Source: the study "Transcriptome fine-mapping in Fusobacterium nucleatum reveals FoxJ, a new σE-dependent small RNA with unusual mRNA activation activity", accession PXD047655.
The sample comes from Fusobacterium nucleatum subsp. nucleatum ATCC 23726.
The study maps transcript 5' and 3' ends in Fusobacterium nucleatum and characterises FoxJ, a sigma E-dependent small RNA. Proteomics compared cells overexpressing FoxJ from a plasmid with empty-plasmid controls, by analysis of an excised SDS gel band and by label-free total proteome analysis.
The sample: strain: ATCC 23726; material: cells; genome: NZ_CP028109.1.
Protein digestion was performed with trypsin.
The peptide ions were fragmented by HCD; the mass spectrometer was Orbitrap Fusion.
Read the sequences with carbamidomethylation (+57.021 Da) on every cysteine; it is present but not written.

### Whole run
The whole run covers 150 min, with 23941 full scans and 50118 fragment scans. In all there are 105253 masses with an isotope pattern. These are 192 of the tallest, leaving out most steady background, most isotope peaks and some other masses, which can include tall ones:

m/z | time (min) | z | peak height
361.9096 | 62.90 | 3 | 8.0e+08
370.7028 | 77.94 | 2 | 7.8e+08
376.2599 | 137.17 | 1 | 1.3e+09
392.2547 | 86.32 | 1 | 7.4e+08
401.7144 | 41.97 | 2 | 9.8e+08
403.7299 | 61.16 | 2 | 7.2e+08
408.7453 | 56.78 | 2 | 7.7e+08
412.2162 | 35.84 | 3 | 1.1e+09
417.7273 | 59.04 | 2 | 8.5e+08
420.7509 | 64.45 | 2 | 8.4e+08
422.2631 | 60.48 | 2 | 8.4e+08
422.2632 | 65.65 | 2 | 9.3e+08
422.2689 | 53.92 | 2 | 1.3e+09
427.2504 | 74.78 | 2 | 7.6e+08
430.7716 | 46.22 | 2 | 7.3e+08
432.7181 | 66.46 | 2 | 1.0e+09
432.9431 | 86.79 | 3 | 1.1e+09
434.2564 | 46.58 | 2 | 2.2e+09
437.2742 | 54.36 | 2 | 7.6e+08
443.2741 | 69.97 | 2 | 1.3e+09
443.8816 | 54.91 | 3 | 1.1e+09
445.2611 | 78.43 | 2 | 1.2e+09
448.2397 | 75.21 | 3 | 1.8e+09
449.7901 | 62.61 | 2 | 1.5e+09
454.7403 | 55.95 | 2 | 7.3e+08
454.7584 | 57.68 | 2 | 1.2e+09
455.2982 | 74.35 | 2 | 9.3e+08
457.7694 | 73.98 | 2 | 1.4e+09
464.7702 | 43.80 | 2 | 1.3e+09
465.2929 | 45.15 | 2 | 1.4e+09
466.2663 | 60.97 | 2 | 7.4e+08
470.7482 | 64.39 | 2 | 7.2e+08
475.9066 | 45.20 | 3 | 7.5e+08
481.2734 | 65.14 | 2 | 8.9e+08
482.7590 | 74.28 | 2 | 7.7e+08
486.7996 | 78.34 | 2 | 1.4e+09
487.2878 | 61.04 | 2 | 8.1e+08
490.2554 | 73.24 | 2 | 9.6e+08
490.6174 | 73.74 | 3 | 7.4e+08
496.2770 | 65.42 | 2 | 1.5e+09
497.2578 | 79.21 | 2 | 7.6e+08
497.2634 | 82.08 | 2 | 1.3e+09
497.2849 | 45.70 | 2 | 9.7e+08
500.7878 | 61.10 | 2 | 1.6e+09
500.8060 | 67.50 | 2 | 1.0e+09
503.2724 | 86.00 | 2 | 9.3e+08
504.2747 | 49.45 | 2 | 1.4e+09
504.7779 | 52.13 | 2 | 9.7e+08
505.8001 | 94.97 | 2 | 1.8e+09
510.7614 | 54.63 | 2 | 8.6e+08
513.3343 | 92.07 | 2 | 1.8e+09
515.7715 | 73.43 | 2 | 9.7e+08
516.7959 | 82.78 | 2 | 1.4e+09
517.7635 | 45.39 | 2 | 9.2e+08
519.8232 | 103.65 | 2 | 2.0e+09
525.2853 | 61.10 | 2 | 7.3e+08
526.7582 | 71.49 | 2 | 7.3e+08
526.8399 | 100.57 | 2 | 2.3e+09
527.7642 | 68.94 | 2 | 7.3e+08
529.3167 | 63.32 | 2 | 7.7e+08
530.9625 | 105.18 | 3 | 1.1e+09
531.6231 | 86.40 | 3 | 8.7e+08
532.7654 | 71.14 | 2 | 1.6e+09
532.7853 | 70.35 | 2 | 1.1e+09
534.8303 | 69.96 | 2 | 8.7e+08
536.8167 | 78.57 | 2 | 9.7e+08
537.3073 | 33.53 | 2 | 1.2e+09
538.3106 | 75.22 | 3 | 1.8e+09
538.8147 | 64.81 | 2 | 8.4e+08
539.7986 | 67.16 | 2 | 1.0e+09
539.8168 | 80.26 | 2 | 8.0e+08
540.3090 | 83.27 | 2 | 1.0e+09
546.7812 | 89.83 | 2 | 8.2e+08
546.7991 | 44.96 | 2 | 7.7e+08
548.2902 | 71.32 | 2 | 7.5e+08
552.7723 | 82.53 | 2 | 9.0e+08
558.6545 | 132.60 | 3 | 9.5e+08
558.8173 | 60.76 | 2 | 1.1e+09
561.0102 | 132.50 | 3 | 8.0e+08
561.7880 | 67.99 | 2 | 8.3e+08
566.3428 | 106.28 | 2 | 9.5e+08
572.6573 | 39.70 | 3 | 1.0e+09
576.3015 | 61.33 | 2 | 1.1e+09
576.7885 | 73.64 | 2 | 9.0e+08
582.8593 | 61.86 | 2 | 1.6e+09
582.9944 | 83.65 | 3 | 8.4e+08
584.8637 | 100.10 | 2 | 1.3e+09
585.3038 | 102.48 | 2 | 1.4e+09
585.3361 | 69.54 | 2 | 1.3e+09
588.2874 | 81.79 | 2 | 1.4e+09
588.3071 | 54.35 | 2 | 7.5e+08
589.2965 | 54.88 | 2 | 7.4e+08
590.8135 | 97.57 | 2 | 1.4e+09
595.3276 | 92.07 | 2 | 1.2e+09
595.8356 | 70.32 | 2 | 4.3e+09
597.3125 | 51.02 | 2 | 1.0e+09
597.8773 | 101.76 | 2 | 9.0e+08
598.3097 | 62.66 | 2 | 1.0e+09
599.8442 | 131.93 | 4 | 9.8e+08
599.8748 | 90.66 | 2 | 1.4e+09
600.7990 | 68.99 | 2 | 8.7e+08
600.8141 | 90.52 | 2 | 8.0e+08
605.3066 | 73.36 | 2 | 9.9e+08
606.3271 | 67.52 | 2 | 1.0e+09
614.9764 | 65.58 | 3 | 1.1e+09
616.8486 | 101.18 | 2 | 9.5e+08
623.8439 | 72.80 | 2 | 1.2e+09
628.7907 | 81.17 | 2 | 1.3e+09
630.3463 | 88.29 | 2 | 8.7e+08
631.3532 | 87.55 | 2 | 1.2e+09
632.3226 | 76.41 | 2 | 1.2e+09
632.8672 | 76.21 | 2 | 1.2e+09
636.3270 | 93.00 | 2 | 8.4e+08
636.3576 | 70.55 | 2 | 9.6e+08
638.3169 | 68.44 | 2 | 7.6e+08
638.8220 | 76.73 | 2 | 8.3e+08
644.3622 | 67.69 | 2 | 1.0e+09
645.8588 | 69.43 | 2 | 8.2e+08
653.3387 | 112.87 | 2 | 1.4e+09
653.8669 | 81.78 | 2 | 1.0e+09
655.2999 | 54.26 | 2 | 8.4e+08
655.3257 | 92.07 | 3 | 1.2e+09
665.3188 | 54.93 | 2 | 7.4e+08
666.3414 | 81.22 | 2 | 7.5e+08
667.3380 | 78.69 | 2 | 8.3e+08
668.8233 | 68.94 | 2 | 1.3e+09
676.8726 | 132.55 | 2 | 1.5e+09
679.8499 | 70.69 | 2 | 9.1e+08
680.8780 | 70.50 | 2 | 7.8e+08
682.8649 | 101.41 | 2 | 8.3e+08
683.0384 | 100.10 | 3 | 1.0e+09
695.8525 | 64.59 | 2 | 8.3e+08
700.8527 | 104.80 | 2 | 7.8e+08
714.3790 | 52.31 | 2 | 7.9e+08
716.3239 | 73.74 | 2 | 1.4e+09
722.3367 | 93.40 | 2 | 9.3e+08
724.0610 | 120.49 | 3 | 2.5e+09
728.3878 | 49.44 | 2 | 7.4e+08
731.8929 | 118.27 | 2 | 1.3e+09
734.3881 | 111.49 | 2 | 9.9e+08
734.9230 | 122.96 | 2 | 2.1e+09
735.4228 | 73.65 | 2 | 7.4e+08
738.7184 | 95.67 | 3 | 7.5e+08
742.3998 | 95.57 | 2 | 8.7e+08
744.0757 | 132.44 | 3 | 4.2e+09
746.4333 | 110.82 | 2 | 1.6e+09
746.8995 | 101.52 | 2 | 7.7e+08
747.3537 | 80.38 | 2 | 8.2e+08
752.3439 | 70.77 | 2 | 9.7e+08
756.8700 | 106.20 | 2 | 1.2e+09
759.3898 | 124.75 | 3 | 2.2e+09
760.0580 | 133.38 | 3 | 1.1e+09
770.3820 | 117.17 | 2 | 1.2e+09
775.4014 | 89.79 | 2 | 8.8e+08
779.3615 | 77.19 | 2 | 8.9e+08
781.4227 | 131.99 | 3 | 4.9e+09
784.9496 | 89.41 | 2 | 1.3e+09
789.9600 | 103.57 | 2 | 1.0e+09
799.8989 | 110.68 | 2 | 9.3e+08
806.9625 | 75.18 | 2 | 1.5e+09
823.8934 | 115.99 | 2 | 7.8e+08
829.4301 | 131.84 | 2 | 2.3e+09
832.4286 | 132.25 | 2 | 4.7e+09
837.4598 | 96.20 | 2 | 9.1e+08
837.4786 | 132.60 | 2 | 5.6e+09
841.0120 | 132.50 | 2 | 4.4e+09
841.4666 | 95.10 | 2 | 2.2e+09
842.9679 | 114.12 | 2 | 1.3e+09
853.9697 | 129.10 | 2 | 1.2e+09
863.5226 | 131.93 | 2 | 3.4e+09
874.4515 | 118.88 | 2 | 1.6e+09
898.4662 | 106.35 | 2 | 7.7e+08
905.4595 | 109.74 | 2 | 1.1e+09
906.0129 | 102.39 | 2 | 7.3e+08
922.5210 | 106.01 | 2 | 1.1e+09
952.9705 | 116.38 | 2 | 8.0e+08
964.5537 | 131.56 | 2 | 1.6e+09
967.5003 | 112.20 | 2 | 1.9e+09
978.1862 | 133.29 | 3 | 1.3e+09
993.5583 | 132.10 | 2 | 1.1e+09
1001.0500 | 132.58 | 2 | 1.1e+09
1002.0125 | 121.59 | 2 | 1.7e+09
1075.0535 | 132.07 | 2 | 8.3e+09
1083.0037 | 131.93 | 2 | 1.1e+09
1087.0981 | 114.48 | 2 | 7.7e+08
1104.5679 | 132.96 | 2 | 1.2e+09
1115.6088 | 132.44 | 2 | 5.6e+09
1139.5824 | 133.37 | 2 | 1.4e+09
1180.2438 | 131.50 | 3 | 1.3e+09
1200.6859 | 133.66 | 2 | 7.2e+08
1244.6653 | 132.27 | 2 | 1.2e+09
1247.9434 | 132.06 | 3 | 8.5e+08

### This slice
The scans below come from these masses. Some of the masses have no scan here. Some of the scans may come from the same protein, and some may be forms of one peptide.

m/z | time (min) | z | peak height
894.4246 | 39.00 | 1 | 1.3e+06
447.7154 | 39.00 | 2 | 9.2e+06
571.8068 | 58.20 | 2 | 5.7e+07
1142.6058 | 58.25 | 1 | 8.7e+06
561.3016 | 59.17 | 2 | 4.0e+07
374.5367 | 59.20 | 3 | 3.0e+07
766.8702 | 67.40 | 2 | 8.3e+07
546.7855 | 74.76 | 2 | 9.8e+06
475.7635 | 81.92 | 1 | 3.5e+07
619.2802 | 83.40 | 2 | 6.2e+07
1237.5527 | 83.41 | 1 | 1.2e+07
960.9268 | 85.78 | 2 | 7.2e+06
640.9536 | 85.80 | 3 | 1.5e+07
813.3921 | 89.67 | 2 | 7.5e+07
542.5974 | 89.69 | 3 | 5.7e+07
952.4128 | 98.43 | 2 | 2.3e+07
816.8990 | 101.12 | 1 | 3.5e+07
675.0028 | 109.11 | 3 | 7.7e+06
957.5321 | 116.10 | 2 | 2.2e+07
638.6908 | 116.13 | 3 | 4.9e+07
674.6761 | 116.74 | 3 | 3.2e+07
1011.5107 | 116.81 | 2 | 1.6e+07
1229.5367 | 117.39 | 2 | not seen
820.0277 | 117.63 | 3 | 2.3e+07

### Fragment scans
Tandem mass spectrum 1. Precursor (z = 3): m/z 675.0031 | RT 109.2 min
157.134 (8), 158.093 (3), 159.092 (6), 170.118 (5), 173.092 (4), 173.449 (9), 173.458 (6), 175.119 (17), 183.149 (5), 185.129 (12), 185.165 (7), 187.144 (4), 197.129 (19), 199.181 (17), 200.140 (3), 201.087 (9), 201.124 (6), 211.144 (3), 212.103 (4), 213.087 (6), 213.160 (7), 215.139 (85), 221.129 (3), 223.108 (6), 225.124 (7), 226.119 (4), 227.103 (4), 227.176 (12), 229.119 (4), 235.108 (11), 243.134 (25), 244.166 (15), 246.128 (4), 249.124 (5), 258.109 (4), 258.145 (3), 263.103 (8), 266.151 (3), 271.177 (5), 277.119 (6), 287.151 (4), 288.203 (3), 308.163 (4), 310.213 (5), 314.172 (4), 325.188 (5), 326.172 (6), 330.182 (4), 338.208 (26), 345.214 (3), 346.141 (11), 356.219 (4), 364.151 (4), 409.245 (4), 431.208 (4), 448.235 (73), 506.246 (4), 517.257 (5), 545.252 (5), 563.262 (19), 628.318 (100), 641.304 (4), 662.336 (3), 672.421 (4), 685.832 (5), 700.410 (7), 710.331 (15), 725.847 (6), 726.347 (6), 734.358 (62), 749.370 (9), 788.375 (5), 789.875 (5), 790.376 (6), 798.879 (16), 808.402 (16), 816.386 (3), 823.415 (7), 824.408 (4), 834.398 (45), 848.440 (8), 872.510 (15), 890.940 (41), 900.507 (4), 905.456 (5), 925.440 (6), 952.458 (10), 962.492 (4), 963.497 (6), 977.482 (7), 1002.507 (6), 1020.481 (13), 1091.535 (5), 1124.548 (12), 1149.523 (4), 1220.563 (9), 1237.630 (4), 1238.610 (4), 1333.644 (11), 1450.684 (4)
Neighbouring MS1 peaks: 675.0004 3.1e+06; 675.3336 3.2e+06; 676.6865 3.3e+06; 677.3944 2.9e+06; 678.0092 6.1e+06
Proposed peptides:
1. EILAEPDFREIFN[Deamidated]CIR (firm)
Peaks accounted for:
  157.134 internal LA-28
  158.093 y1-17
  173.092 internal AE-28
  175.119 y1
  185.129 internal LA
  199.181 internal IL-28
  201.087 internal AE
  213.087 internal PD
  215.139 a2
  225.124 b2-18
  227.103 internal EP
  227.176 internal IL
  235.108 internal DF-28
  243.134 b2
  263.103 internal DF
  271.177 y2-17
  288.203 y2
  314.172 internal LAE
  338.208 b3-18
  356.219 b3
  409.245 b4-18
  431.208 y3-17
  448.235 y3
  545.252 y4-18
  563.262 y4
  628.318 y9(2+)
  685.832 y10(2+)
  710.331 y5
  725.847 y11-17(2+)
  726.347 y11-17(2+)+i
  734.358 y11(2+)
  789.875 y12-18(2+)
  790.376 y12-18(2+)+i
  798.879 y12(2+)
  823.415 y6
  834.398 y13(2+)
  890.940 y14(2+)
  952.458 y7
  1091.535 y8-17
  1238.610 y9-17
  1450.684 y11-17

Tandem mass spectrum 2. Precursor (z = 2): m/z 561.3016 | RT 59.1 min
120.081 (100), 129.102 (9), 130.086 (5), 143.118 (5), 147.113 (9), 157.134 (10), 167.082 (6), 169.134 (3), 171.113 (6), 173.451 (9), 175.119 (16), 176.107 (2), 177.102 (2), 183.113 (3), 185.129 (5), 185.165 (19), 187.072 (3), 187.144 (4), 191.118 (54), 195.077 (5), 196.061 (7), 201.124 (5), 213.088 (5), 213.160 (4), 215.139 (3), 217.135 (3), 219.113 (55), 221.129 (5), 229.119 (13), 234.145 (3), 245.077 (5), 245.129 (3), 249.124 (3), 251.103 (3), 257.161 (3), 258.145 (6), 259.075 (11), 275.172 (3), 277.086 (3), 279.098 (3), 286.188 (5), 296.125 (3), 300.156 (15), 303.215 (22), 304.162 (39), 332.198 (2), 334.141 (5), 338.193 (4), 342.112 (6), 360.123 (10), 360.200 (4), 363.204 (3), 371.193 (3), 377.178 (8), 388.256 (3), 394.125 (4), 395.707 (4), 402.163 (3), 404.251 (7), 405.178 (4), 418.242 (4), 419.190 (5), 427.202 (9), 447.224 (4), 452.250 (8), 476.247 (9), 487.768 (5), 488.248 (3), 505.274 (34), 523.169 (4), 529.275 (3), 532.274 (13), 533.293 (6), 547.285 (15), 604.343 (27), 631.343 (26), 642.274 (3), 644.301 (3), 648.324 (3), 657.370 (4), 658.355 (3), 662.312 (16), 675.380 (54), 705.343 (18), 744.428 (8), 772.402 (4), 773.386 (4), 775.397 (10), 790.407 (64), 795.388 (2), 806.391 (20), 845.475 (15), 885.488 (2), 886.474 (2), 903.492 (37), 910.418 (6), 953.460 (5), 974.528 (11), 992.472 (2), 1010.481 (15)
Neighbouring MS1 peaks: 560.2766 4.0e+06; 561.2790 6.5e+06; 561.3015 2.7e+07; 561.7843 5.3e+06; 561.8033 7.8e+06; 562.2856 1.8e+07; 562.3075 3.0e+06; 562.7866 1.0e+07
Proposed peptides:
1. FALDAVSDRK (firm)
Peaks accounted for:
  120.081 imm F
  129.102 y1-18
  130.086 y1-17
  147.113 y1
  157.134 internal AL-28
  185.129 internal AL
  187.072 internal DA
  191.118 a2
  201.124 internal LD-28
  219.113 b2
  229.119 internal LD
  258.145 internal AVS
  286.188 y2-17
  300.156 internal ALD
  303.215 y2
  332.198 b3
  338.193 y6(2+)
  371.193 internal ALDA
  395.707 y7(2+)
  418.242 y3
  447.224 b4
  452.250 y8(2+)
  487.768 y9(2+)
  488.248 b9(2+)
  505.274 y4
  604.343 y5
  657.370 y6-18
  658.355 y6-17
  675.380 y6
  772.402 y7-18
  773.386 y7-17
  790.407 y7
  885.488 y8-18
  903.492 y8
  974.528 y9
Apparently also in the isolation window: LGFTGDETGVK/2 at m/z 562.29, with b2 171.113, y4 404.251, y5 533.293, y6 648.324, y7 705.343, y8 806.391, y9 953.460, y10 1010.481

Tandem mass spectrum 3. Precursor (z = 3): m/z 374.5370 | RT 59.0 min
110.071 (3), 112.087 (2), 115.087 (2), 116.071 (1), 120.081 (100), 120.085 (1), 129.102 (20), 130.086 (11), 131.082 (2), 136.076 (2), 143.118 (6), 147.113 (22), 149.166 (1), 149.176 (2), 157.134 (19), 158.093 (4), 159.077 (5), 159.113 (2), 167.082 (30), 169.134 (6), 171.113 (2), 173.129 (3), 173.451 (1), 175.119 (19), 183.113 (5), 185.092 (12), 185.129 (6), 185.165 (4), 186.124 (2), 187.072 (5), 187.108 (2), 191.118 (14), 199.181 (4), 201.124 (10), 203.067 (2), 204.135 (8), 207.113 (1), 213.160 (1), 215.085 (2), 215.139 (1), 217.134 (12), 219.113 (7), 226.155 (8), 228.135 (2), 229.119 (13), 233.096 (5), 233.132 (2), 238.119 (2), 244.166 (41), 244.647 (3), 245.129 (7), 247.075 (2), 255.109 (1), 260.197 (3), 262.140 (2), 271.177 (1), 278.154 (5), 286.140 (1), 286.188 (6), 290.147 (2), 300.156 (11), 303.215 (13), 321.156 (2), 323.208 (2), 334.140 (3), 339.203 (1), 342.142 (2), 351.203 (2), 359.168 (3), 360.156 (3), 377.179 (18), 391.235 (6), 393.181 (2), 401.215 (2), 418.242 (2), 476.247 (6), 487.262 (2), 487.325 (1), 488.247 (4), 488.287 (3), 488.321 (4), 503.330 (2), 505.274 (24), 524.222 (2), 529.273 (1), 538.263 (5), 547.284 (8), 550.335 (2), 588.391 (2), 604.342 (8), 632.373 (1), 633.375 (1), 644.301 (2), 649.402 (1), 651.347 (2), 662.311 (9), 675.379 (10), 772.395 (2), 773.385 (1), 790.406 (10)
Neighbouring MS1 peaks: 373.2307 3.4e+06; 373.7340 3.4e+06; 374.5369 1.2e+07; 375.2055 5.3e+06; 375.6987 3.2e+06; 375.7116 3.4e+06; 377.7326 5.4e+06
Same neutral mass as scan 2, in a different charge state and at about the same time. Recurring here: that scan's b9(2+), y1, y2, y3, y4, y5, y6 and y7.
Proposed peptides:
1. FALDAVSDRK (firm)
Peaks accounted for:
  112.087 imm R-17
  120.081 imm F
  129.102 y1-18
  130.086 y1-17
  147.113 y1
  191.118 a2
  219.113 b2
  286.140 internal DAV
  286.188 y2-17
  300.156 internal ALD
  303.215 y2
  359.168 internal SDR
  401.215 y3-17
  418.242 y3
  487.262 y4-18
  488.247 b9(2+)
  505.274 y4
  604.342 y5
  675.379 y6
  772.395 y7-18
  773.385 y7-17
  790.406 y7

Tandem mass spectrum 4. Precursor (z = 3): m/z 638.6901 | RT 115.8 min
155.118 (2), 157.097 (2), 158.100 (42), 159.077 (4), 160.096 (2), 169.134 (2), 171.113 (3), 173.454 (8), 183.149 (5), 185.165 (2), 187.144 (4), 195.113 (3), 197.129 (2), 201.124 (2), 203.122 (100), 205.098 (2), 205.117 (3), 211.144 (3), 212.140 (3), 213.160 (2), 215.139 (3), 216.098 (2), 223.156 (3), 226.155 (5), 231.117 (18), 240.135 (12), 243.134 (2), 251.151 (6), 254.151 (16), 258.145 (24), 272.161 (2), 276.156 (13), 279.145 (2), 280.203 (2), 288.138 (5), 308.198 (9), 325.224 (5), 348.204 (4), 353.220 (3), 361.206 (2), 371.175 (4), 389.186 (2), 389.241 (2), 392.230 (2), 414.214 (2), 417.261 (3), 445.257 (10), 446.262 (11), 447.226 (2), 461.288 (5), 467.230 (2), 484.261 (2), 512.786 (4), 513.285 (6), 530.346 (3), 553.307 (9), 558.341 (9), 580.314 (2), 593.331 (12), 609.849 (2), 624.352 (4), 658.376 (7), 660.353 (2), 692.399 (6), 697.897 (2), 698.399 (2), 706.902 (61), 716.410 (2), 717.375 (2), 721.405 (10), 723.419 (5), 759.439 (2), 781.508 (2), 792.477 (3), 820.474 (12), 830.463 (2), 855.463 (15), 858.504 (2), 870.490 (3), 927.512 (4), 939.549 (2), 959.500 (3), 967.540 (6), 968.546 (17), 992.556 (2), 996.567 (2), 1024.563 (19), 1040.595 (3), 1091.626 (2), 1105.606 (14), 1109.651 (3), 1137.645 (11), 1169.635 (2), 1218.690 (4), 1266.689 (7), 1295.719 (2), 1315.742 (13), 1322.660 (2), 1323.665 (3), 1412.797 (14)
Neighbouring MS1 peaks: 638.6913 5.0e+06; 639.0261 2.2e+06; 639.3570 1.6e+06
Proposed peptides:
1. MVGTLPPIHLYVFGIEK (firm)
Peaks accounted for:
  157.097 internal VG
  159.077 internal GT
  171.113 internal GI
  183.149 internal LP-28
  187.144 internal TL-28
  195.113 internal PP
  197.129 internal TL-18
  203.122 a2
  205.098 internal FG
  211.144 internal LP
  215.139 internal TL
  223.156 internal IH-28
  231.117 b2
  243.134 internal IE
  251.151 internal IH
  254.151 internal GTL-18
  258.145 y2-18
  272.161 internal GTL
  276.156 y2
  288.138 b3
  308.198 internal LPP
  348.204 internal PIH
  371.175 b4-18
  389.186 b4
  389.241 y3
  414.214 internal HLY
  445.257 internal PPIH
  446.262 y4
  447.226 internal FGIE
  461.288 internal PIHL
  467.230 internal YVFG
  484.261 b5-18
  513.285 internal HLYV
  553.307 y9(2+)
  558.341 internal PPIHL
  593.331 y5
  609.849 y10(2+)
  624.352 internal PIHLY
  658.376 y11(2+)
  692.399 y6
  697.897 y12-18(2+)
  698.399 y12-18(2+)+i
  706.902 y12(2+)
  721.405 internal PPIHLY
  723.419 internal PIHLYV
  855.463 y7
  968.546 y8
  1105.606 y9
  1218.690 y10
  1315.742 y11
  1412.797 y12

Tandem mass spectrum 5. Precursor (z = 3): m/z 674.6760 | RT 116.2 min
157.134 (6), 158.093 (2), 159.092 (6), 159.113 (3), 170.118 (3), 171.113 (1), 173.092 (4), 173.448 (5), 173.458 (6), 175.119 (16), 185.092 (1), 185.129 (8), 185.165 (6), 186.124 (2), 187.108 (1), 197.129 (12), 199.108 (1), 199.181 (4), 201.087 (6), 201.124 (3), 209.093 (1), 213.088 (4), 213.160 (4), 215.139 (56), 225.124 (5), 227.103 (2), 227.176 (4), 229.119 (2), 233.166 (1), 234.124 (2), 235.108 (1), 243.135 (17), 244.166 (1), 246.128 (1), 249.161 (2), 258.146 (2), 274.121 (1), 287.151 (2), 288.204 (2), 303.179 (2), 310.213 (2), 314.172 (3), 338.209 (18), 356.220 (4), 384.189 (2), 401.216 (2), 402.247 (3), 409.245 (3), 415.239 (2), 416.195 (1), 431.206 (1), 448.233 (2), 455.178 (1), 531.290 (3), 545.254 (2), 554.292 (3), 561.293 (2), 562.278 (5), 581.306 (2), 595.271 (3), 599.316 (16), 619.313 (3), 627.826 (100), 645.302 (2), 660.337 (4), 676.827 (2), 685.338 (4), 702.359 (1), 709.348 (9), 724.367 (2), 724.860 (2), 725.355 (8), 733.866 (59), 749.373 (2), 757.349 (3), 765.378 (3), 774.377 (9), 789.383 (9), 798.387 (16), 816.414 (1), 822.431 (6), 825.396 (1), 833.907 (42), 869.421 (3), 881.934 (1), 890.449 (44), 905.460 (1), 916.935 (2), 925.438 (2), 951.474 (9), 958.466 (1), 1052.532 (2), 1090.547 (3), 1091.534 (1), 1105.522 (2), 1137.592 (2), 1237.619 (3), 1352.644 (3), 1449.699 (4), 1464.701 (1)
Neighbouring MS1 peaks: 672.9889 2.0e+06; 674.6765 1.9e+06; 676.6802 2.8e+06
Compared with scan 1, the neutral mass is about 0.98 Da lighter. Recurring here: scan 1's b2, b3, y1, y2 and y3. Moved by the same mass, divided by the ion's charge: scan 1's y4 to 562.278, y5 to 709.348, y6 to 822.431, y7 to 951.474, y9(2+) to 627.826.
Proposed peptides:
1. EILAEPDFREIFNCIR (firm)
Peaks accounted for:
  157.134 internal LA-28
  158.093 y1-17
  173.092 internal AE-28
  175.119 y1
  185.092 internal PD-28
  185.129 internal LA
  199.108 internal EP-28
  199.181 internal IL-28
  201.087 internal AE
  209.093 internal EP-18
  213.088 internal PD
  215.139 a2
  225.124 b2-18
  227.103 internal EP
  227.176 internal IL
  243.135 b2
  246.128 internal CI-28
  274.121 internal CI
  288.204 y2
  314.172 internal LAE
  338.209 b3-18
  356.220 b3
  409.245 b4-18
  431.206 y3-17
  448.233 y3
  545.254 y4-17
  554.292 y8(2+)
  562.278 y4
  619.313 y9-17(2+)
  627.826 y9(2+)
  645.302 internal PDFRE
  676.827 y10-17(2+)
  685.338 y10(2+)
  709.348 y5
  724.860 y11-18(2+)
  725.355 y11-17(2+)
  733.866 y11(2+)
  789.383 y12-18(2+)
  798.387 y12(2+)
  822.431 y6
  825.396 y13-17(2+)
  833.907 y13(2+)
  881.934 y14-17(2+)
  890.449 y14(2+)
  951.474 y7
  1090.547 y8-17
  1237.619 y9-17
  1352.644 y10-17
  1449.699 y11-17
Apparently also in the isolation window: LGKFDYIICHGVFSWVNEEVQR/4 at m/z 674.84, with b2 171.113, y2 303.179, y3 402.247, y4 531.290, y5 660.337, b6 724.367, y6 774.377

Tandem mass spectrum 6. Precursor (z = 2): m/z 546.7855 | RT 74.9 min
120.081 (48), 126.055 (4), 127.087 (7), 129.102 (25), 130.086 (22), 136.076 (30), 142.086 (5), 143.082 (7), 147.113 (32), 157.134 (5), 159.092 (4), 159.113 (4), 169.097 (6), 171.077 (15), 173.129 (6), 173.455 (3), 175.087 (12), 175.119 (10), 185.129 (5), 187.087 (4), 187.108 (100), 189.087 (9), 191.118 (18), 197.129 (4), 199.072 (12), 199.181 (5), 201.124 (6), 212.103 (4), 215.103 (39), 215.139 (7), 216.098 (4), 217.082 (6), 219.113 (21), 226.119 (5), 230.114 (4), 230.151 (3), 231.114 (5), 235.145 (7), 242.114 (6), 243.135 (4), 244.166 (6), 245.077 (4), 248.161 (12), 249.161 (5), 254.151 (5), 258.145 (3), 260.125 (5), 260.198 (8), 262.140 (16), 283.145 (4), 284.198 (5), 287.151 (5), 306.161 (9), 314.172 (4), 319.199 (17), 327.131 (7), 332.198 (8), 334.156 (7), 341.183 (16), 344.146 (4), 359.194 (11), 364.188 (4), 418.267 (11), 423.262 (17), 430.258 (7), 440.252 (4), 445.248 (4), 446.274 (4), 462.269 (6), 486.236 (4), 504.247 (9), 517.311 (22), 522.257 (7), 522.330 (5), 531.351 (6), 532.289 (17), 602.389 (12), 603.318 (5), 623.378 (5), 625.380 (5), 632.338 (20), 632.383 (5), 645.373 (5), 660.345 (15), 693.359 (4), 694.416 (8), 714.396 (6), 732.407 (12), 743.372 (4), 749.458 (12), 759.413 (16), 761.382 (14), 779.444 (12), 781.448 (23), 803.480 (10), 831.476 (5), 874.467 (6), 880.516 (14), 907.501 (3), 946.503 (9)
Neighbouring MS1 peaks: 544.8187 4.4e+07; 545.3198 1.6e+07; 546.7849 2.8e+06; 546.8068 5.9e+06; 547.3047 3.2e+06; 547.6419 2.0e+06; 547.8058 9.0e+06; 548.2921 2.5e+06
Proposed peptides:
1. FALEN[Deamidated]ATLGR (good)
Peaks accounted for:
  120.081 imm F
  175.119 y1
  191.118 a2
  219.113 b2
  332.198 b3
  446.274 y4
  517.311 y5
  632.338 y6
  743.372 y7-18
  761.382 y7
  874.467 y8

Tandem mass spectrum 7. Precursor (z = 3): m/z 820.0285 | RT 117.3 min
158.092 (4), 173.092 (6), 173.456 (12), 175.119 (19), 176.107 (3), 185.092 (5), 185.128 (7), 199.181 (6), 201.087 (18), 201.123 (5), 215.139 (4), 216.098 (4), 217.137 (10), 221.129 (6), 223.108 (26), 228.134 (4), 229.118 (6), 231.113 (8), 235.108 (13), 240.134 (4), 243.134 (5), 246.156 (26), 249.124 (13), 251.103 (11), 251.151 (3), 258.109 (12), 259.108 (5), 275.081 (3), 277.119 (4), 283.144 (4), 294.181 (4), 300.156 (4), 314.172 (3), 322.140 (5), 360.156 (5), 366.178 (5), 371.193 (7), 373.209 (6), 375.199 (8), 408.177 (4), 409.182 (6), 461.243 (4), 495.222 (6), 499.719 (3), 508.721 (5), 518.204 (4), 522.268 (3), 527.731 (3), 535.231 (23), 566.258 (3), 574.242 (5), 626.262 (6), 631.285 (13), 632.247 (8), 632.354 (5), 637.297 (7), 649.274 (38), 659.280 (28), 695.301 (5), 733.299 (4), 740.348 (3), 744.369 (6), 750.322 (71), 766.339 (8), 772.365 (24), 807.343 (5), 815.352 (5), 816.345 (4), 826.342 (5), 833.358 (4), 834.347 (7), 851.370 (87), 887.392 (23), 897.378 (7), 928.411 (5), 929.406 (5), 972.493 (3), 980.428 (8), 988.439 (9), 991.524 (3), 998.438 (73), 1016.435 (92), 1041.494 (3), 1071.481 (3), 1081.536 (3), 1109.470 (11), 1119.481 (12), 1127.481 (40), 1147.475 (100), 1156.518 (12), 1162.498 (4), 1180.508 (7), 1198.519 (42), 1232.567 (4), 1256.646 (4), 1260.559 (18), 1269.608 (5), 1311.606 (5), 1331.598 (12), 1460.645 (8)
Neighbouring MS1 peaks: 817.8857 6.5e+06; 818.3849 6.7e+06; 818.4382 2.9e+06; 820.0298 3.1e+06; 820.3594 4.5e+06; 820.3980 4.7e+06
Proposed peptides:
1. SYAAEHIDEMIAEFTTNCEAR (tentative)
2. SYAAEHLDEMIAEFTTNCEAR (tentative)
Peaks accounted for (best match):
  158.092 y1-17
  173.092 internal AE-28
  175.119 y1
  185.128 internal IA
  201.087 internal AE
  201.123 internal ID-28
  216.098 internal TN
  221.129 internal FT-28
  223.108 a2
  229.118 internal ID
  231.113 internal FT-18
  235.108 internal YA
  246.156 y2
  249.124 internal FT
  251.103 b2
  251.151 internal HI
  259.108 internal EF-18
  275.081 internal NC
  277.119 internal EF
  314.172 internal IAE
  322.140 b3
  366.178 internal HID
  375.199 y3
  409.182 internal AAEH
  461.243 internal IAEF
  495.222 internal EHID
  499.719 y8(2+)
  508.721 b9(2+)
  518.204 y4-17
  535.231 y4
  574.242 b10(2+)
  631.285 a6
  632.247 y5-17
  649.274 y5
  659.280 b6
  733.299 y6-17
  744.369 a7
  750.322 y6
  772.365 b7
  833.358 y7-18
  834.347 y7-17
  851.370 y7
  887.392 b8
  980.428 y8-18
  988.439 a9
  998.438 y8
  1016.435 b9
  1109.470 y9-18
  1119.481 a10
  1127.481 y9
  1147.475 b10
  1180.508 y10-18
  1198.519 y10
  1232.567 a11
  1260.559 b11
  1311.606 y11
  1331.598 b12
  1460.645 b13
Apparently also in the isolation window: AGELIDIENDFEFK/2 at m/z 820.40, with b3 258.109, y2 294.181, b4 371.193, y7 928.411, y8 1041.494, y9 1156.518, y10 1269.608

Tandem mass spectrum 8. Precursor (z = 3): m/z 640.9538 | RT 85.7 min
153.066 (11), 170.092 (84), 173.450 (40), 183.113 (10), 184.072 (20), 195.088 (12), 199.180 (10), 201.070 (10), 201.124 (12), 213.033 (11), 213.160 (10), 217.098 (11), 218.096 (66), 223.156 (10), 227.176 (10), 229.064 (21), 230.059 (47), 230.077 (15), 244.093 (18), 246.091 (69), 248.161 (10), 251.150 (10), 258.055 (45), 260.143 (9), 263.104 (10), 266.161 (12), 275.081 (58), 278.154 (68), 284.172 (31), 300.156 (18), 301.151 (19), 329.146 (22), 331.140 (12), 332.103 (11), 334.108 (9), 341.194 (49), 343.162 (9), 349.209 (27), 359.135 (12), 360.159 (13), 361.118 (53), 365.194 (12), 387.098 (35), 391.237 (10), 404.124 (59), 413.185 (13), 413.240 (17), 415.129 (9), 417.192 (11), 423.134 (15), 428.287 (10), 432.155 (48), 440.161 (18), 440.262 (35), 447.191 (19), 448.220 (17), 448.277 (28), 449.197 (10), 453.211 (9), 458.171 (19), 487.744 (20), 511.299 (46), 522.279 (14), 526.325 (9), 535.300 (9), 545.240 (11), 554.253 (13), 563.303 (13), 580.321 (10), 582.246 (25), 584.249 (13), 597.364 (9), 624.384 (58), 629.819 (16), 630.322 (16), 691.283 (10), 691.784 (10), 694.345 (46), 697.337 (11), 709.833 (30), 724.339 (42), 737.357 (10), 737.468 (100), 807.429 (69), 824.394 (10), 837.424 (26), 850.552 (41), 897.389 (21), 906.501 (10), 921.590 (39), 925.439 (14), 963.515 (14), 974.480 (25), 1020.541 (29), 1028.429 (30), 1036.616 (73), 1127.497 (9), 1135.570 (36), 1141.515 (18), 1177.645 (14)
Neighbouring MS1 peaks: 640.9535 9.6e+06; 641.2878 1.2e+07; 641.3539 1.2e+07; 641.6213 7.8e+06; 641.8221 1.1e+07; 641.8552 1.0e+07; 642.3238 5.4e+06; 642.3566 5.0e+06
Proposed peptides:
1. CNEVCGGGLHISDMIMK (firm)
Peaks accounted for:
  258.055 b2-17
  260.143 y2-18
  275.081 b2
  278.154 y2
  387.098 b3-17
  391.237 y3
  404.124 b3
  487.744 y8(2+)
  522.279 y4
  629.819 y12(2+)
  630.322 y12(2+)+i
  691.283 b13-18(2+)
  691.784 b13-17(2+)
  709.833 y13(2+)
  724.339 y6
  837.424 y7
  974.480 y8
Apparently also in the isolation window: FNGGVIMDVTTK/2 at m/z 641.33, with y2 248.161, y3 349.209, y4 448.277, y5 563.303, y6 694.345, y7 807.429, y8 906.501, y9 963.515, y10 1020.541

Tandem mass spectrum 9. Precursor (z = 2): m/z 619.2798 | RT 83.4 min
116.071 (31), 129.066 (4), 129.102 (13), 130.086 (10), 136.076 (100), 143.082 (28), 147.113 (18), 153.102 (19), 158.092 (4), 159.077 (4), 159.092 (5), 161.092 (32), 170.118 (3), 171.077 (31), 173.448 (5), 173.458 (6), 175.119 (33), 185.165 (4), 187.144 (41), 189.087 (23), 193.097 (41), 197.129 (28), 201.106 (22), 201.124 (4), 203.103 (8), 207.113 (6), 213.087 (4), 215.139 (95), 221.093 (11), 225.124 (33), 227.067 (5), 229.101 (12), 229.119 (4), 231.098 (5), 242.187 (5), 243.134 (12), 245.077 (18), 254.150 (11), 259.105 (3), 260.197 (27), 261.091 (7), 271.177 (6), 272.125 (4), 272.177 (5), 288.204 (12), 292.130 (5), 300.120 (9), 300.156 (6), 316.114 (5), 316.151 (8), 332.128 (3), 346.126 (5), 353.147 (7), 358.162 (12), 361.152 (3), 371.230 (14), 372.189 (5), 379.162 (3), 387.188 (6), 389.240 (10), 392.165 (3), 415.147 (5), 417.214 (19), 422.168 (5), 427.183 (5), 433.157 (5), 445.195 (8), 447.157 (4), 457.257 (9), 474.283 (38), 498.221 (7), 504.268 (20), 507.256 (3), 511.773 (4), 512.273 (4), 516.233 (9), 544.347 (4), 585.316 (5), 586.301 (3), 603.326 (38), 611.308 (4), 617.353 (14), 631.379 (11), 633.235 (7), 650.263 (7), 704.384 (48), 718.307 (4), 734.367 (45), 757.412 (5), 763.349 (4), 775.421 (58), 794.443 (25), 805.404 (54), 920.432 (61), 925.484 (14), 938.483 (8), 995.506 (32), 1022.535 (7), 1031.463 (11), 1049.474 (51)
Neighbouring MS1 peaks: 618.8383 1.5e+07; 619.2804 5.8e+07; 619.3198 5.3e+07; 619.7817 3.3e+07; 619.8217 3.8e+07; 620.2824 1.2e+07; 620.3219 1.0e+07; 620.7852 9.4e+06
Proposed peptides:
1. STEDAMEWIR (firm)
Peaks accounted for:
  158.092 y1-17
  159.092 imm W
  161.092 a2
  171.077 b2-18
  175.119 y1
  189.087 b2
  271.177 y2-17
  288.204 y2
  300.120 b3-18
  316.114 internal EDA
  332.128 internal AME
  346.126 internal TED
  415.147 b4-18
  433.157 b4
  447.157 internal EDAM
  457.257 y3-17
  474.283 y3
  516.233 y8-18(2+)
  585.316 y4-18
  586.301 y4-17
  603.326 y4
  734.367 y5
  805.404 y6
  920.432 y7
  1031.463 y8-18
  1049.474 y8

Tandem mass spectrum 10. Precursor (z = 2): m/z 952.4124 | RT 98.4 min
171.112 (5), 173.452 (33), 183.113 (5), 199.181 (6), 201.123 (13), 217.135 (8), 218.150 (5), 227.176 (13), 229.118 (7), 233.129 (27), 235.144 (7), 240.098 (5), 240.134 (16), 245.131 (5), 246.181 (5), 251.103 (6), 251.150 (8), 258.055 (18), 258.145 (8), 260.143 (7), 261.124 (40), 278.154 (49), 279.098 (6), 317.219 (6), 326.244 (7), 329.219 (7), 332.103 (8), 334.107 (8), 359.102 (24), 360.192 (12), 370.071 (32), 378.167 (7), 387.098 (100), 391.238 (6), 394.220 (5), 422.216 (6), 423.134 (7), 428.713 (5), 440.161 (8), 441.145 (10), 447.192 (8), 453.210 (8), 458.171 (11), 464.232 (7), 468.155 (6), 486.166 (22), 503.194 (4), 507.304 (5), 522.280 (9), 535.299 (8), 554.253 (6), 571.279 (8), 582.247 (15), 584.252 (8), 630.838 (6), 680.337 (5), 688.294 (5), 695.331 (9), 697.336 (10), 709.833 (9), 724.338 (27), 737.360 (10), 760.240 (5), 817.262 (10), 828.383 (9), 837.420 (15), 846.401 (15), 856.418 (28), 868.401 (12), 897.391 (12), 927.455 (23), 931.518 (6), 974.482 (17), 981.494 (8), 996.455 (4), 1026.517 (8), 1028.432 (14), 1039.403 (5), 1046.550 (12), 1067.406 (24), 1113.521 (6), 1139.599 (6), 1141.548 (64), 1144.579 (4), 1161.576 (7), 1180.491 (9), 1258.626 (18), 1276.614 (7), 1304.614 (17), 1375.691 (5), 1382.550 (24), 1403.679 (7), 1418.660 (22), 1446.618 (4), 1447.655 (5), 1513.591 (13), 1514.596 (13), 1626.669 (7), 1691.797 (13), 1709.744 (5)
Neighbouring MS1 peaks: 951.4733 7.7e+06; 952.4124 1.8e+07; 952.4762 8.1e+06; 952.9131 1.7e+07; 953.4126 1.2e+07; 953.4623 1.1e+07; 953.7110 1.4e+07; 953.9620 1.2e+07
Relative to scan 8, this peptide measures about 17.03 Da lighter. Shared peaks include scan 8's y2, y3, y4, y6, y7, y8 and y13(2+). Moved by the same mass: scan 8's b2 to 258.055, b3 to 387.098.
Proposed peptides:
1. CN[Ammonia-loss]EVCGGGLHISDMIMK (fair)
Peaks accounted for:
  171.112 internal GL
  183.113 internal IS-18
  201.123 internal IS
  217.135 internal MI-28
  229.118 internal EV
  245.131 internal MI
  251.150 internal LH
  258.055 b2
  260.143 y2-18
  261.124 y2-17
  278.154 y2
  332.103 internal CGGG
  334.107 internal SDM
  359.102 a3
  370.071 b3-17
  387.098 b3
  391.238 y3
  447.192 internal ISDM
  453.210 internal HISD
  458.171 a4
  468.155 b4-18
  486.166 b4
  522.280 y4
  709.833 y13(2+)
  724.338 y6
  760.240 b7
  817.262 b8
  837.420 y7
  974.482 y8
  1039.403 a10
  1067.406 b10
  1144.579 y10
  1180.491 b11
  1258.626 y12
  1382.550 b13
  1418.660 y13
  1513.591 b14
  1514.596 b14+i
  1626.669 b15

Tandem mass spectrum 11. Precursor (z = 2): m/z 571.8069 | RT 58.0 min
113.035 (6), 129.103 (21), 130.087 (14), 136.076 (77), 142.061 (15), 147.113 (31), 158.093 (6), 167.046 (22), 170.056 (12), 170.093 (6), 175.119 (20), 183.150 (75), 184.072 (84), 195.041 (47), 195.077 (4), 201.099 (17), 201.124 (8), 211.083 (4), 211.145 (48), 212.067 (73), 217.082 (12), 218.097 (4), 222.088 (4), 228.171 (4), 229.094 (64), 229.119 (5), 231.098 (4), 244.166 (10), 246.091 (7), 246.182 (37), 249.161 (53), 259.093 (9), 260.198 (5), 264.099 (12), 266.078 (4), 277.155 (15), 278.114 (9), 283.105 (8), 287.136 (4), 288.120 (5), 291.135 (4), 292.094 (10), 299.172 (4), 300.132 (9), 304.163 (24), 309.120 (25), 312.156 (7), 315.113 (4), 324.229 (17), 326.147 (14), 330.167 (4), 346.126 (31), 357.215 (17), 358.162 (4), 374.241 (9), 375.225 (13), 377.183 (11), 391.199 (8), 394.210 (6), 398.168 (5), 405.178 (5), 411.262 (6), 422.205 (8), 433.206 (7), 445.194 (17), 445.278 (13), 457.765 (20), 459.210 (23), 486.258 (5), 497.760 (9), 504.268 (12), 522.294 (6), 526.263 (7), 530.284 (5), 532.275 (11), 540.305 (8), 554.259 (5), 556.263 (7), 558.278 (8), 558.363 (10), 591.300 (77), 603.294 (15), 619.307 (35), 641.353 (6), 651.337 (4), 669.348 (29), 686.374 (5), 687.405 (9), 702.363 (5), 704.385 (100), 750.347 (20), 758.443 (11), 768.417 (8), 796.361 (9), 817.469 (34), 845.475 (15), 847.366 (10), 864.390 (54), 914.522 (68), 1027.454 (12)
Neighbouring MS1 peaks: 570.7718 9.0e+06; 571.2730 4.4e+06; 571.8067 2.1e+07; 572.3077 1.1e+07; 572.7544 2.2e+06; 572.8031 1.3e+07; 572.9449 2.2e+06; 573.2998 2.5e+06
Proposed peptides:
1. NNPIISEEVK (firm)
Peaks accounted for:
  129.103 y1-18
  130.087 y1-17
  147.113 y1
  201.099 a2
  211.083 b2-18
  212.067 b2-17
  228.171 y2-18
  229.094 b2
  246.182 y2
  309.120 b3-17
  312.156 internal ISE-18
  324.229 internal PII
  326.147 b3
  330.167 internal ISE
  346.126 internal SEE
  357.215 y3-18
  358.162 internal EEV
  375.225 y3
  411.262 internal PIIS
  422.205 b4-17
  445.194 internal SEEV
  457.765 y8(2+)
  459.210 internal ISEE
  486.258 y4-18
  504.268 y4
  540.305 internal PIISE
  591.300 y5
  669.348 internal PIISEE
  686.374 y6-18
  704.385 y6
  817.469 y7
  914.522 y8
Apparently also in the isolation window: LYNMSVEER/2 at m/z 570.77, with y1 175.119, b2 277.155, y2 304.163, b3 391.199, y3 433.206, y4 532.275, y5 619.307, y6 750.347, y7 864.390, y8 1027.454

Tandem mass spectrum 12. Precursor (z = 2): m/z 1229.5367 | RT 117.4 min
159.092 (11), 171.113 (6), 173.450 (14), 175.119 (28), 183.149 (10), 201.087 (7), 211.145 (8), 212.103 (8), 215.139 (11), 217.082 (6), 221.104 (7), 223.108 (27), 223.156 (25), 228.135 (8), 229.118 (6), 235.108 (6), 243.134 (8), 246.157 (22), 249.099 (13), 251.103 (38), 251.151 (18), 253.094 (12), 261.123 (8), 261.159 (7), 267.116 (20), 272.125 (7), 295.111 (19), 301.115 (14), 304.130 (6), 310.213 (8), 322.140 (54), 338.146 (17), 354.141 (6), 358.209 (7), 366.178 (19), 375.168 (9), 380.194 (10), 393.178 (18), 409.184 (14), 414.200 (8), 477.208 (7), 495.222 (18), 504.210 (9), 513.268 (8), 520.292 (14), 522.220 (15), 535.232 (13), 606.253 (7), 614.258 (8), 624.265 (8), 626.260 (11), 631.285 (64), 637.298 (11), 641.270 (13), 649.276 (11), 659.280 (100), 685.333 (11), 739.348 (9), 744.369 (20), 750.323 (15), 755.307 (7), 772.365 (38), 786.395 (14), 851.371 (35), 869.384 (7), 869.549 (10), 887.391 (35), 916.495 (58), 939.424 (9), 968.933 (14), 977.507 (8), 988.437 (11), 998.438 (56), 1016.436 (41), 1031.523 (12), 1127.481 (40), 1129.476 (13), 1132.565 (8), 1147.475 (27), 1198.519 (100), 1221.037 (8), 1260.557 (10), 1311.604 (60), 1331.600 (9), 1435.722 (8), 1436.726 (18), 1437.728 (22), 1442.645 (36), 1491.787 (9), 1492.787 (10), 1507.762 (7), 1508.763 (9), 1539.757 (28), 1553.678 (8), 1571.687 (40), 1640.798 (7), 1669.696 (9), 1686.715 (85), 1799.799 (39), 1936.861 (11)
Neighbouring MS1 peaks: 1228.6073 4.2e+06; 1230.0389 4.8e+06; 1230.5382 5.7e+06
Proposed peptides:
1. SYAAEHIDEMIAEFTTNCEAR (tentative)
2. SYAAEHLDEMIAEFTTNCEAR (tentative)
Peaks accounted for (best match):
  175.119 y1
  201.087 internal AE
  223.108 a2
  223.156 internal HI-28
  229.118 internal ID
  235.108 internal YA
  246.157 y2
  251.103 b2
  251.151 internal HI
  272.125 internal AAE
  304.130 b3-18
  322.140 b3
  338.146 internal AEH
  366.178 internal HID
  375.168 b4-18
  380.194 internal EHI
  393.178 b4
  409.184 internal AAEH
  495.222 internal EHID
  504.210 b5-18
  522.220 b5
  535.232 y4
  631.285 a6
  641.270 b6-18
  649.276 y5
  659.280 b6
  744.369 a7
  750.323 y6
  772.365 b7
  851.371 y7
  869.384 b8-18
  887.391 b8
  968.933 y16(2+)
  988.437 a9
  998.438 y8
  1016.436 b9
  1127.481 y9
  1147.475 b10
  1198.519 y10
  1221.037 p-17(2+)
  1260.557 b11
  1311.604 y11
  1331.600 b12
  1442.645 y12
  1553.678 y13-18
  1571.687 y13
  1669.696 y14-17
  1686.715 y14
  1799.799 y15
  1936.861 y16

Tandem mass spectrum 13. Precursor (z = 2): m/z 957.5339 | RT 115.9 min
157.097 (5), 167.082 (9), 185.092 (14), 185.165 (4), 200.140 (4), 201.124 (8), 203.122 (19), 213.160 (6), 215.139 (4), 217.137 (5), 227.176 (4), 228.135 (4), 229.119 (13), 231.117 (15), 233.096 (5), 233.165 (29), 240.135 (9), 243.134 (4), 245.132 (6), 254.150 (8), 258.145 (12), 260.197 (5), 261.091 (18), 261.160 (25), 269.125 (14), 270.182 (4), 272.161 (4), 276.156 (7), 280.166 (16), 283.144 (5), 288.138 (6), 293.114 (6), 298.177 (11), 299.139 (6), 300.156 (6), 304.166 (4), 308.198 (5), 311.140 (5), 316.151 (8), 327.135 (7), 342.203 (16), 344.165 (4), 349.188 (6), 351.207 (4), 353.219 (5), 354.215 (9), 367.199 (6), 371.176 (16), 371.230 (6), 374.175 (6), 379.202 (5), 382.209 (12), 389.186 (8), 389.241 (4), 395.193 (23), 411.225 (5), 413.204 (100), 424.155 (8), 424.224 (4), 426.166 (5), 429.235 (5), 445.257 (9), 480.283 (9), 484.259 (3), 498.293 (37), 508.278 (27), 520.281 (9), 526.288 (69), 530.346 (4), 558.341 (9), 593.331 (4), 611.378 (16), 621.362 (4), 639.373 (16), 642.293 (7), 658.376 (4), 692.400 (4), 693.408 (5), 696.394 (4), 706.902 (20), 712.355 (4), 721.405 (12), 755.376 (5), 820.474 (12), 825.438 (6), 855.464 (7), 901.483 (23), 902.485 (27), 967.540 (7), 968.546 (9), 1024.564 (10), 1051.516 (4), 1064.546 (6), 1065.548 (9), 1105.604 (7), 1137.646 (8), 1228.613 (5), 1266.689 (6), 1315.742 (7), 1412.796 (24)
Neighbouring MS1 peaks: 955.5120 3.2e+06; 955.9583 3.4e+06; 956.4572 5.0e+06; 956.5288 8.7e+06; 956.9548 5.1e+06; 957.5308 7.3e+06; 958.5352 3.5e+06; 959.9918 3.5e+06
Same neutral mass as scan 4, at another charge and at about the same time. The peaks in common include scan 4's y6, y7, y8, y9, y11, y11(2+), y12 and y12(2+).
Proposed peptides:
1. MVGTLPPIHLYVFGIEK (firm)
Peaks accounted for:
  203.122 a2
  231.117 b2
  258.145 y2-18
  276.156 y2
  288.138 b3
  371.176 b4-18
  371.230 y3-18
  389.186 b4
  389.241 y3
  429.235 y4-17
  484.259 b5-18
  593.331 y5
  658.376 y11(2+)
  692.400 y6
  706.902 y12(2+)
  855.464 y7
  968.546 y8
  1105.604 y9
  1315.742 y11
  1412.796 y12

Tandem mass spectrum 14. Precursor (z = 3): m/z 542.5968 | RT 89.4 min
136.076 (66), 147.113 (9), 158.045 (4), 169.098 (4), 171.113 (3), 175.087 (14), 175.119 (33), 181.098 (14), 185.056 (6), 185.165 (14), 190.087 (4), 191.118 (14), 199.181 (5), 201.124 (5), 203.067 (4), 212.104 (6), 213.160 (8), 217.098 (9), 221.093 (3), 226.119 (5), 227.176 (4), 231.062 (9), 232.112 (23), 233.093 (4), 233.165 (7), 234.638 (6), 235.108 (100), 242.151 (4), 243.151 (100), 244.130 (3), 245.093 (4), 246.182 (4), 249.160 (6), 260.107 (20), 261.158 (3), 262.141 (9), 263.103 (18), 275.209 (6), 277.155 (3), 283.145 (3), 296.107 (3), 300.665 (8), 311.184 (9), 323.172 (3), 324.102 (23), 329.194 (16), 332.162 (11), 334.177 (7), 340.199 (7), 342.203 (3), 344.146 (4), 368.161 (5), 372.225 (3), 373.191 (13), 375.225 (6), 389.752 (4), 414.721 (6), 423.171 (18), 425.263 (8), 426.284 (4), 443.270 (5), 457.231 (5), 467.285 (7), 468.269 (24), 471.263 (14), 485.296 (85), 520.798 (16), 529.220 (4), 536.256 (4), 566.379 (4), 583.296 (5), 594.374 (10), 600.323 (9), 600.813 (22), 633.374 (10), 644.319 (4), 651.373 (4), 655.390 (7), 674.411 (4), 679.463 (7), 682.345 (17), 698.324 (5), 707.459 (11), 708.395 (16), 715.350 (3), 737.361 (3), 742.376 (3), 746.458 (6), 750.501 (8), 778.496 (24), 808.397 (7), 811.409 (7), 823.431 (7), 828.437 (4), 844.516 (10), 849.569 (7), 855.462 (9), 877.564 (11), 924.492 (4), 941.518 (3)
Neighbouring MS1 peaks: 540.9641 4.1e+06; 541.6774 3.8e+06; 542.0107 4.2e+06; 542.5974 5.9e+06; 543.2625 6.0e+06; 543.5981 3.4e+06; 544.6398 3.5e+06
Proposed peptides:
1. DFYCVILDDPGRR (firm)
Peaks accounted for:
  136.076 imm Y
  175.119 y1
  185.165 internal VI-28
  199.181 internal IL-28
  203.067 internal DD-28
  213.160 internal VI
  227.176 internal IL
  231.062 internal DD
  232.112 internal CV-28
  234.638 y4-17(2+)
  235.108 a2
  243.151 y4(2+)
  245.093 b2-18
  260.107 internal CV
  263.103 b2
  296.107 internal YC-28
  300.665 y5(2+)
  311.184 internal PGR
  324.102 internal YC
  342.203 internal ILD
  344.146 internal LDD
  373.191 internal CVI
  414.721 y7(2+)
  423.171 internal YCV
  457.231 internal ILDD
  467.285 y4-18
  468.269 y4-17
  471.263 y8(2+)
  485.296 y4
  520.798 y9(2+)
  536.256 internal YCVI
  583.296 y5-17
  600.323 y5
  600.813 y10(2+)
  682.345 y11(2+)
  698.324 y6-17
  715.350 y6
  811.409 y7-17
  828.437 y7
  924.492 y8-17
  941.518 y8
Apparently also in the isolation window: GVLRPAIAVLFPNKK/3 at m/z 541.68, with y1 147.113, y2 275.209, b4 426.284, b6 594.374, y5 633.374, b7 707.459, y6 746.458, b8 778.496, b9 877.564

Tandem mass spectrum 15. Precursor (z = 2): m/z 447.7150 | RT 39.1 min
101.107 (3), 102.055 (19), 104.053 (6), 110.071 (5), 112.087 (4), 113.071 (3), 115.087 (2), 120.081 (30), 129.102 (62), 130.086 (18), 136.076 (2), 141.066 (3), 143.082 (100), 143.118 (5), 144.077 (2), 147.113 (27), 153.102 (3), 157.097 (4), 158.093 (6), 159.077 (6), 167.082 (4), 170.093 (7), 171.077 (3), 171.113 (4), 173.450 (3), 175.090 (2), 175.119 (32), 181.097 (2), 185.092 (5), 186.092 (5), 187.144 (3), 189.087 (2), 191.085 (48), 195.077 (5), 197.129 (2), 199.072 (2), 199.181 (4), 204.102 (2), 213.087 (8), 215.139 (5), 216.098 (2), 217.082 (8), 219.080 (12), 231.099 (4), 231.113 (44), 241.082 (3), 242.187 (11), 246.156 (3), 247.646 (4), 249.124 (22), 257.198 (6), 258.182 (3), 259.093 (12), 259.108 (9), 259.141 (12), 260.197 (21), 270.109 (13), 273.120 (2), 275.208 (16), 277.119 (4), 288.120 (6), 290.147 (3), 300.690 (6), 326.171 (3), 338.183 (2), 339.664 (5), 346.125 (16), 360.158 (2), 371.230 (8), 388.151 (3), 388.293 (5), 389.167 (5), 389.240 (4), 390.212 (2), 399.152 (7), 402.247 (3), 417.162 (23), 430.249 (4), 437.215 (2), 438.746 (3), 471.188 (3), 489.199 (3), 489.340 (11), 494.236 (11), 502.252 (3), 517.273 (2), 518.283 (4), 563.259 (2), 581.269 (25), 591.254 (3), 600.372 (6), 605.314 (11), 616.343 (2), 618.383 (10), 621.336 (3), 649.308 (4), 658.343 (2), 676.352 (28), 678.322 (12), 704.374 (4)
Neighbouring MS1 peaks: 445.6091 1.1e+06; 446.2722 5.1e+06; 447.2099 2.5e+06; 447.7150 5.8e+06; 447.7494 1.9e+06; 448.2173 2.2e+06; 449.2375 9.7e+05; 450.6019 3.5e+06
Proposed peptides:
1. SMASEEIK (firm)
Peaks accounted for:
  101.107 imm K
  102.055 imm E
  104.053 imm M
  129.102 y1-18
  130.086 y1-17
  147.113 y1
  191.085 a2
  219.080 b2
  242.187 y2-18
  260.197 y2
  270.109 internal ASE-18
  288.120 internal ASE
  346.125 internal SEE
  371.230 y3-18
  389.240 y3
  417.162 internal ASEE
  518.283 y4
  605.314 y5
  658.343 y6-18
  676.352 y6
Apparently also in the isolation window: GGTPSGFDR/2 at m/z 447.21, with y1 175.119, b3 216.098, y2 290.147, y3 437.215, y4 494.236, y5 581.269, y6 678.322

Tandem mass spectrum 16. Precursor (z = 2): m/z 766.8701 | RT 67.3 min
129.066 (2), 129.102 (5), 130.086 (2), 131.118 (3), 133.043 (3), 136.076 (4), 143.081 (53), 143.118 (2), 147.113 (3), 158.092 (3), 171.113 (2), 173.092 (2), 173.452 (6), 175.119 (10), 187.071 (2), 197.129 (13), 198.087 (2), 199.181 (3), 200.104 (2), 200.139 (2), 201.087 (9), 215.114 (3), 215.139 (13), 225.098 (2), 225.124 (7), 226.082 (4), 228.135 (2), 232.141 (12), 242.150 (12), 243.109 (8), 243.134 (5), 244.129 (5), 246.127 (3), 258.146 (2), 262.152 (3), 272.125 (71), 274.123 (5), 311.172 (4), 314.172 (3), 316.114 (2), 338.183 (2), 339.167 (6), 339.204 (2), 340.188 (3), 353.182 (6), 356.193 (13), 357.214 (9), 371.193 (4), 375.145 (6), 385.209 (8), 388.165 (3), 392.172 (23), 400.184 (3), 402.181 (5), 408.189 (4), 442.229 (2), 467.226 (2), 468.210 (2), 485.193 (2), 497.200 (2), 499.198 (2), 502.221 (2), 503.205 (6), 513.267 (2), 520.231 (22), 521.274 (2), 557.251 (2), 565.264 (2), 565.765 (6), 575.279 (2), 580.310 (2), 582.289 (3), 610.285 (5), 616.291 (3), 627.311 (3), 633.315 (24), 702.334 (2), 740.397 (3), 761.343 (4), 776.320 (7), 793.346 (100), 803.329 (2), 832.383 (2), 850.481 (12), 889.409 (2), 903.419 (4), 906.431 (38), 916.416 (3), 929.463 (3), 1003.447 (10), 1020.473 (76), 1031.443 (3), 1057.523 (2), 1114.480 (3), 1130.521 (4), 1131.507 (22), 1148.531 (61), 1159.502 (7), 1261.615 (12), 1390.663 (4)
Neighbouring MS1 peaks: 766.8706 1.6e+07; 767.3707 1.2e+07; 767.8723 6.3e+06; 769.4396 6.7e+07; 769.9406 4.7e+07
Proposed peptides:
1. AAEIQNICLQCGR (firm)
Peaks accounted for:
  133.043 imm C(cam)
  143.081 b2
  158.092 y1-17
  173.092 internal AE-28
  175.119 y1
  200.139 internal NI-28
  201.087 internal AE
  215.114 y2-17
  215.139 internal EI-28
  225.124 internal EI-18
  228.135 internal NI
  232.141 y2
  242.150 internal IQ
  243.109 internal QN
  243.134 internal EI
  244.129 a3
  246.127 internal IC-28
  272.125 b3
  274.123 internal IC
  314.172 internal AEI
  353.182 internal EIQ-18
  356.193 internal IQN
  357.214 a4
  371.193 internal EIQ
  375.145 y3-17
  385.209 b4
  388.165 internal NIC
  392.172 y3
  402.181 internal CLQ
  442.229 internal AEIQ
  502.221 y4-18
  503.205 y4-17
  513.267 b5
  520.231 y4
  610.285 b6-17
  616.291 y5-17
  627.311 b6
  633.315 y5
  740.397 b7
  776.320 y6-17
  793.346 y6
  889.409 y7-17
  906.431 y7
  1003.447 y8-17
  1020.473 y8
  1131.507 y9-17
  1148.531 y9
  1261.615 y10
  1390.663 y11

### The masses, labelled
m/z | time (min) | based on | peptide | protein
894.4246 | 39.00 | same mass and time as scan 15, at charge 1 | SMASEEIK | Putative iron-sulfur cluster-binding protein (D5REL8)
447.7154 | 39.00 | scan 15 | SMASEEIK | Putative iron-sulfur cluster-binding protein (D5REL8)
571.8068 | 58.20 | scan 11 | NNPIISEEVK | Putative iron-sulfur cluster-binding protein (D5REL8)
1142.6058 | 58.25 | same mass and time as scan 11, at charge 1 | NNPIISEEVK | Putative iron-sulfur cluster-binding protein (D5REL8)
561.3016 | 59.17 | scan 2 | FALDAVSDRK | Putative iron-sulfur cluster-binding protein (D5REL8)
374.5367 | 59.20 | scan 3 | FALDAVSDRK | Putative iron-sulfur cluster-binding protein (D5REL8)
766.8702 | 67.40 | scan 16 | AAEIQNICLQCGR | Putative iron-sulfur cluster-binding protein (D5REL8)
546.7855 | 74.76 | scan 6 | FALEN[Deamidated]ATLGR | Putative iron-sulfur cluster-binding protein (D5REL8)
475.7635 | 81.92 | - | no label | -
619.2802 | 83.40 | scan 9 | STEDAMEWIR | Putative iron-sulfur cluster-binding protein (D5REL8)
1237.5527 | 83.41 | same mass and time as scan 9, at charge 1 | STEDAMEWIR | Putative iron-sulfur cluster-binding protein (D5REL8)
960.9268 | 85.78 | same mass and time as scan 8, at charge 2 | CNEVCGGGLHISDMIMK | Putative iron-sulfur cluster-binding protein (D5REL8)
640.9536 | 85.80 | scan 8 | CNEVCGGGLHISDMIMK | Putative iron-sulfur cluster-binding protein (D5REL8)
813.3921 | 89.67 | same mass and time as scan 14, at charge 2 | DFYCVILDDPGRR | Putative iron-sulfur cluster-binding protein (D5REL8)
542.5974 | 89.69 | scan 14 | DFYCVILDDPGRR | Putative iron-sulfur cluster-binding protein (D5REL8)
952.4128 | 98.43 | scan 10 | CN[Ammonia-loss]EVCGGGLHISDMIMK (uncertain) | Putative iron-sulfur cluster-binding protein (D5REL8), if the peptide is right
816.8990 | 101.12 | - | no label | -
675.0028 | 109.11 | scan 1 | EILAEPDFREIFN[Deamidated]CIR | Putative iron-sulfur cluster-binding protein (D5REL8)
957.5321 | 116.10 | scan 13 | MVGTLPPIHLYVFGIEK | Putative iron-sulfur cluster-binding protein (D5REL8)
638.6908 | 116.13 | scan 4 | MVGTLPPIHLYVFGIEK | Putative iron-sulfur cluster-binding protein (D5REL8)
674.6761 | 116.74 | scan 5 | EILAEPDFREIFNCIR | Putative iron-sulfur cluster-binding protein (D5REL8)
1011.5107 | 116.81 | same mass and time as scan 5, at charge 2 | EILAEPDFREIFNCIR | Putative iron-sulfur cluster-binding protein (D5REL8)
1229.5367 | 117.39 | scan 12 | SYAAEHIDEMIAEFTTNCEAR (I or L uncertain) | Putative iron-sulfur cluster-binding protein (D5REL8)
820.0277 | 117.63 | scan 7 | SYAAEHIDEMIAEFTTNCEAR (I or L uncertain) | Putative iron-sulfur cluster-binding protein (D5REL8)

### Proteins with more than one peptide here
- Scans 1, 2, 3, 4, 5, 6, 7, 8, 9, 11, 12, 13, 14, 15 and 16: 11 peptides of Putative iron-sulfur cluster-binding protein (HMPREF0397_1653, D5REL8). These scans cover residues 12-21, 55-75, 84-93, 109-116, 172-181, 222-238, 288-316, 358-387 and 403-412 of its 719 residues. Scan 10 may belong here too.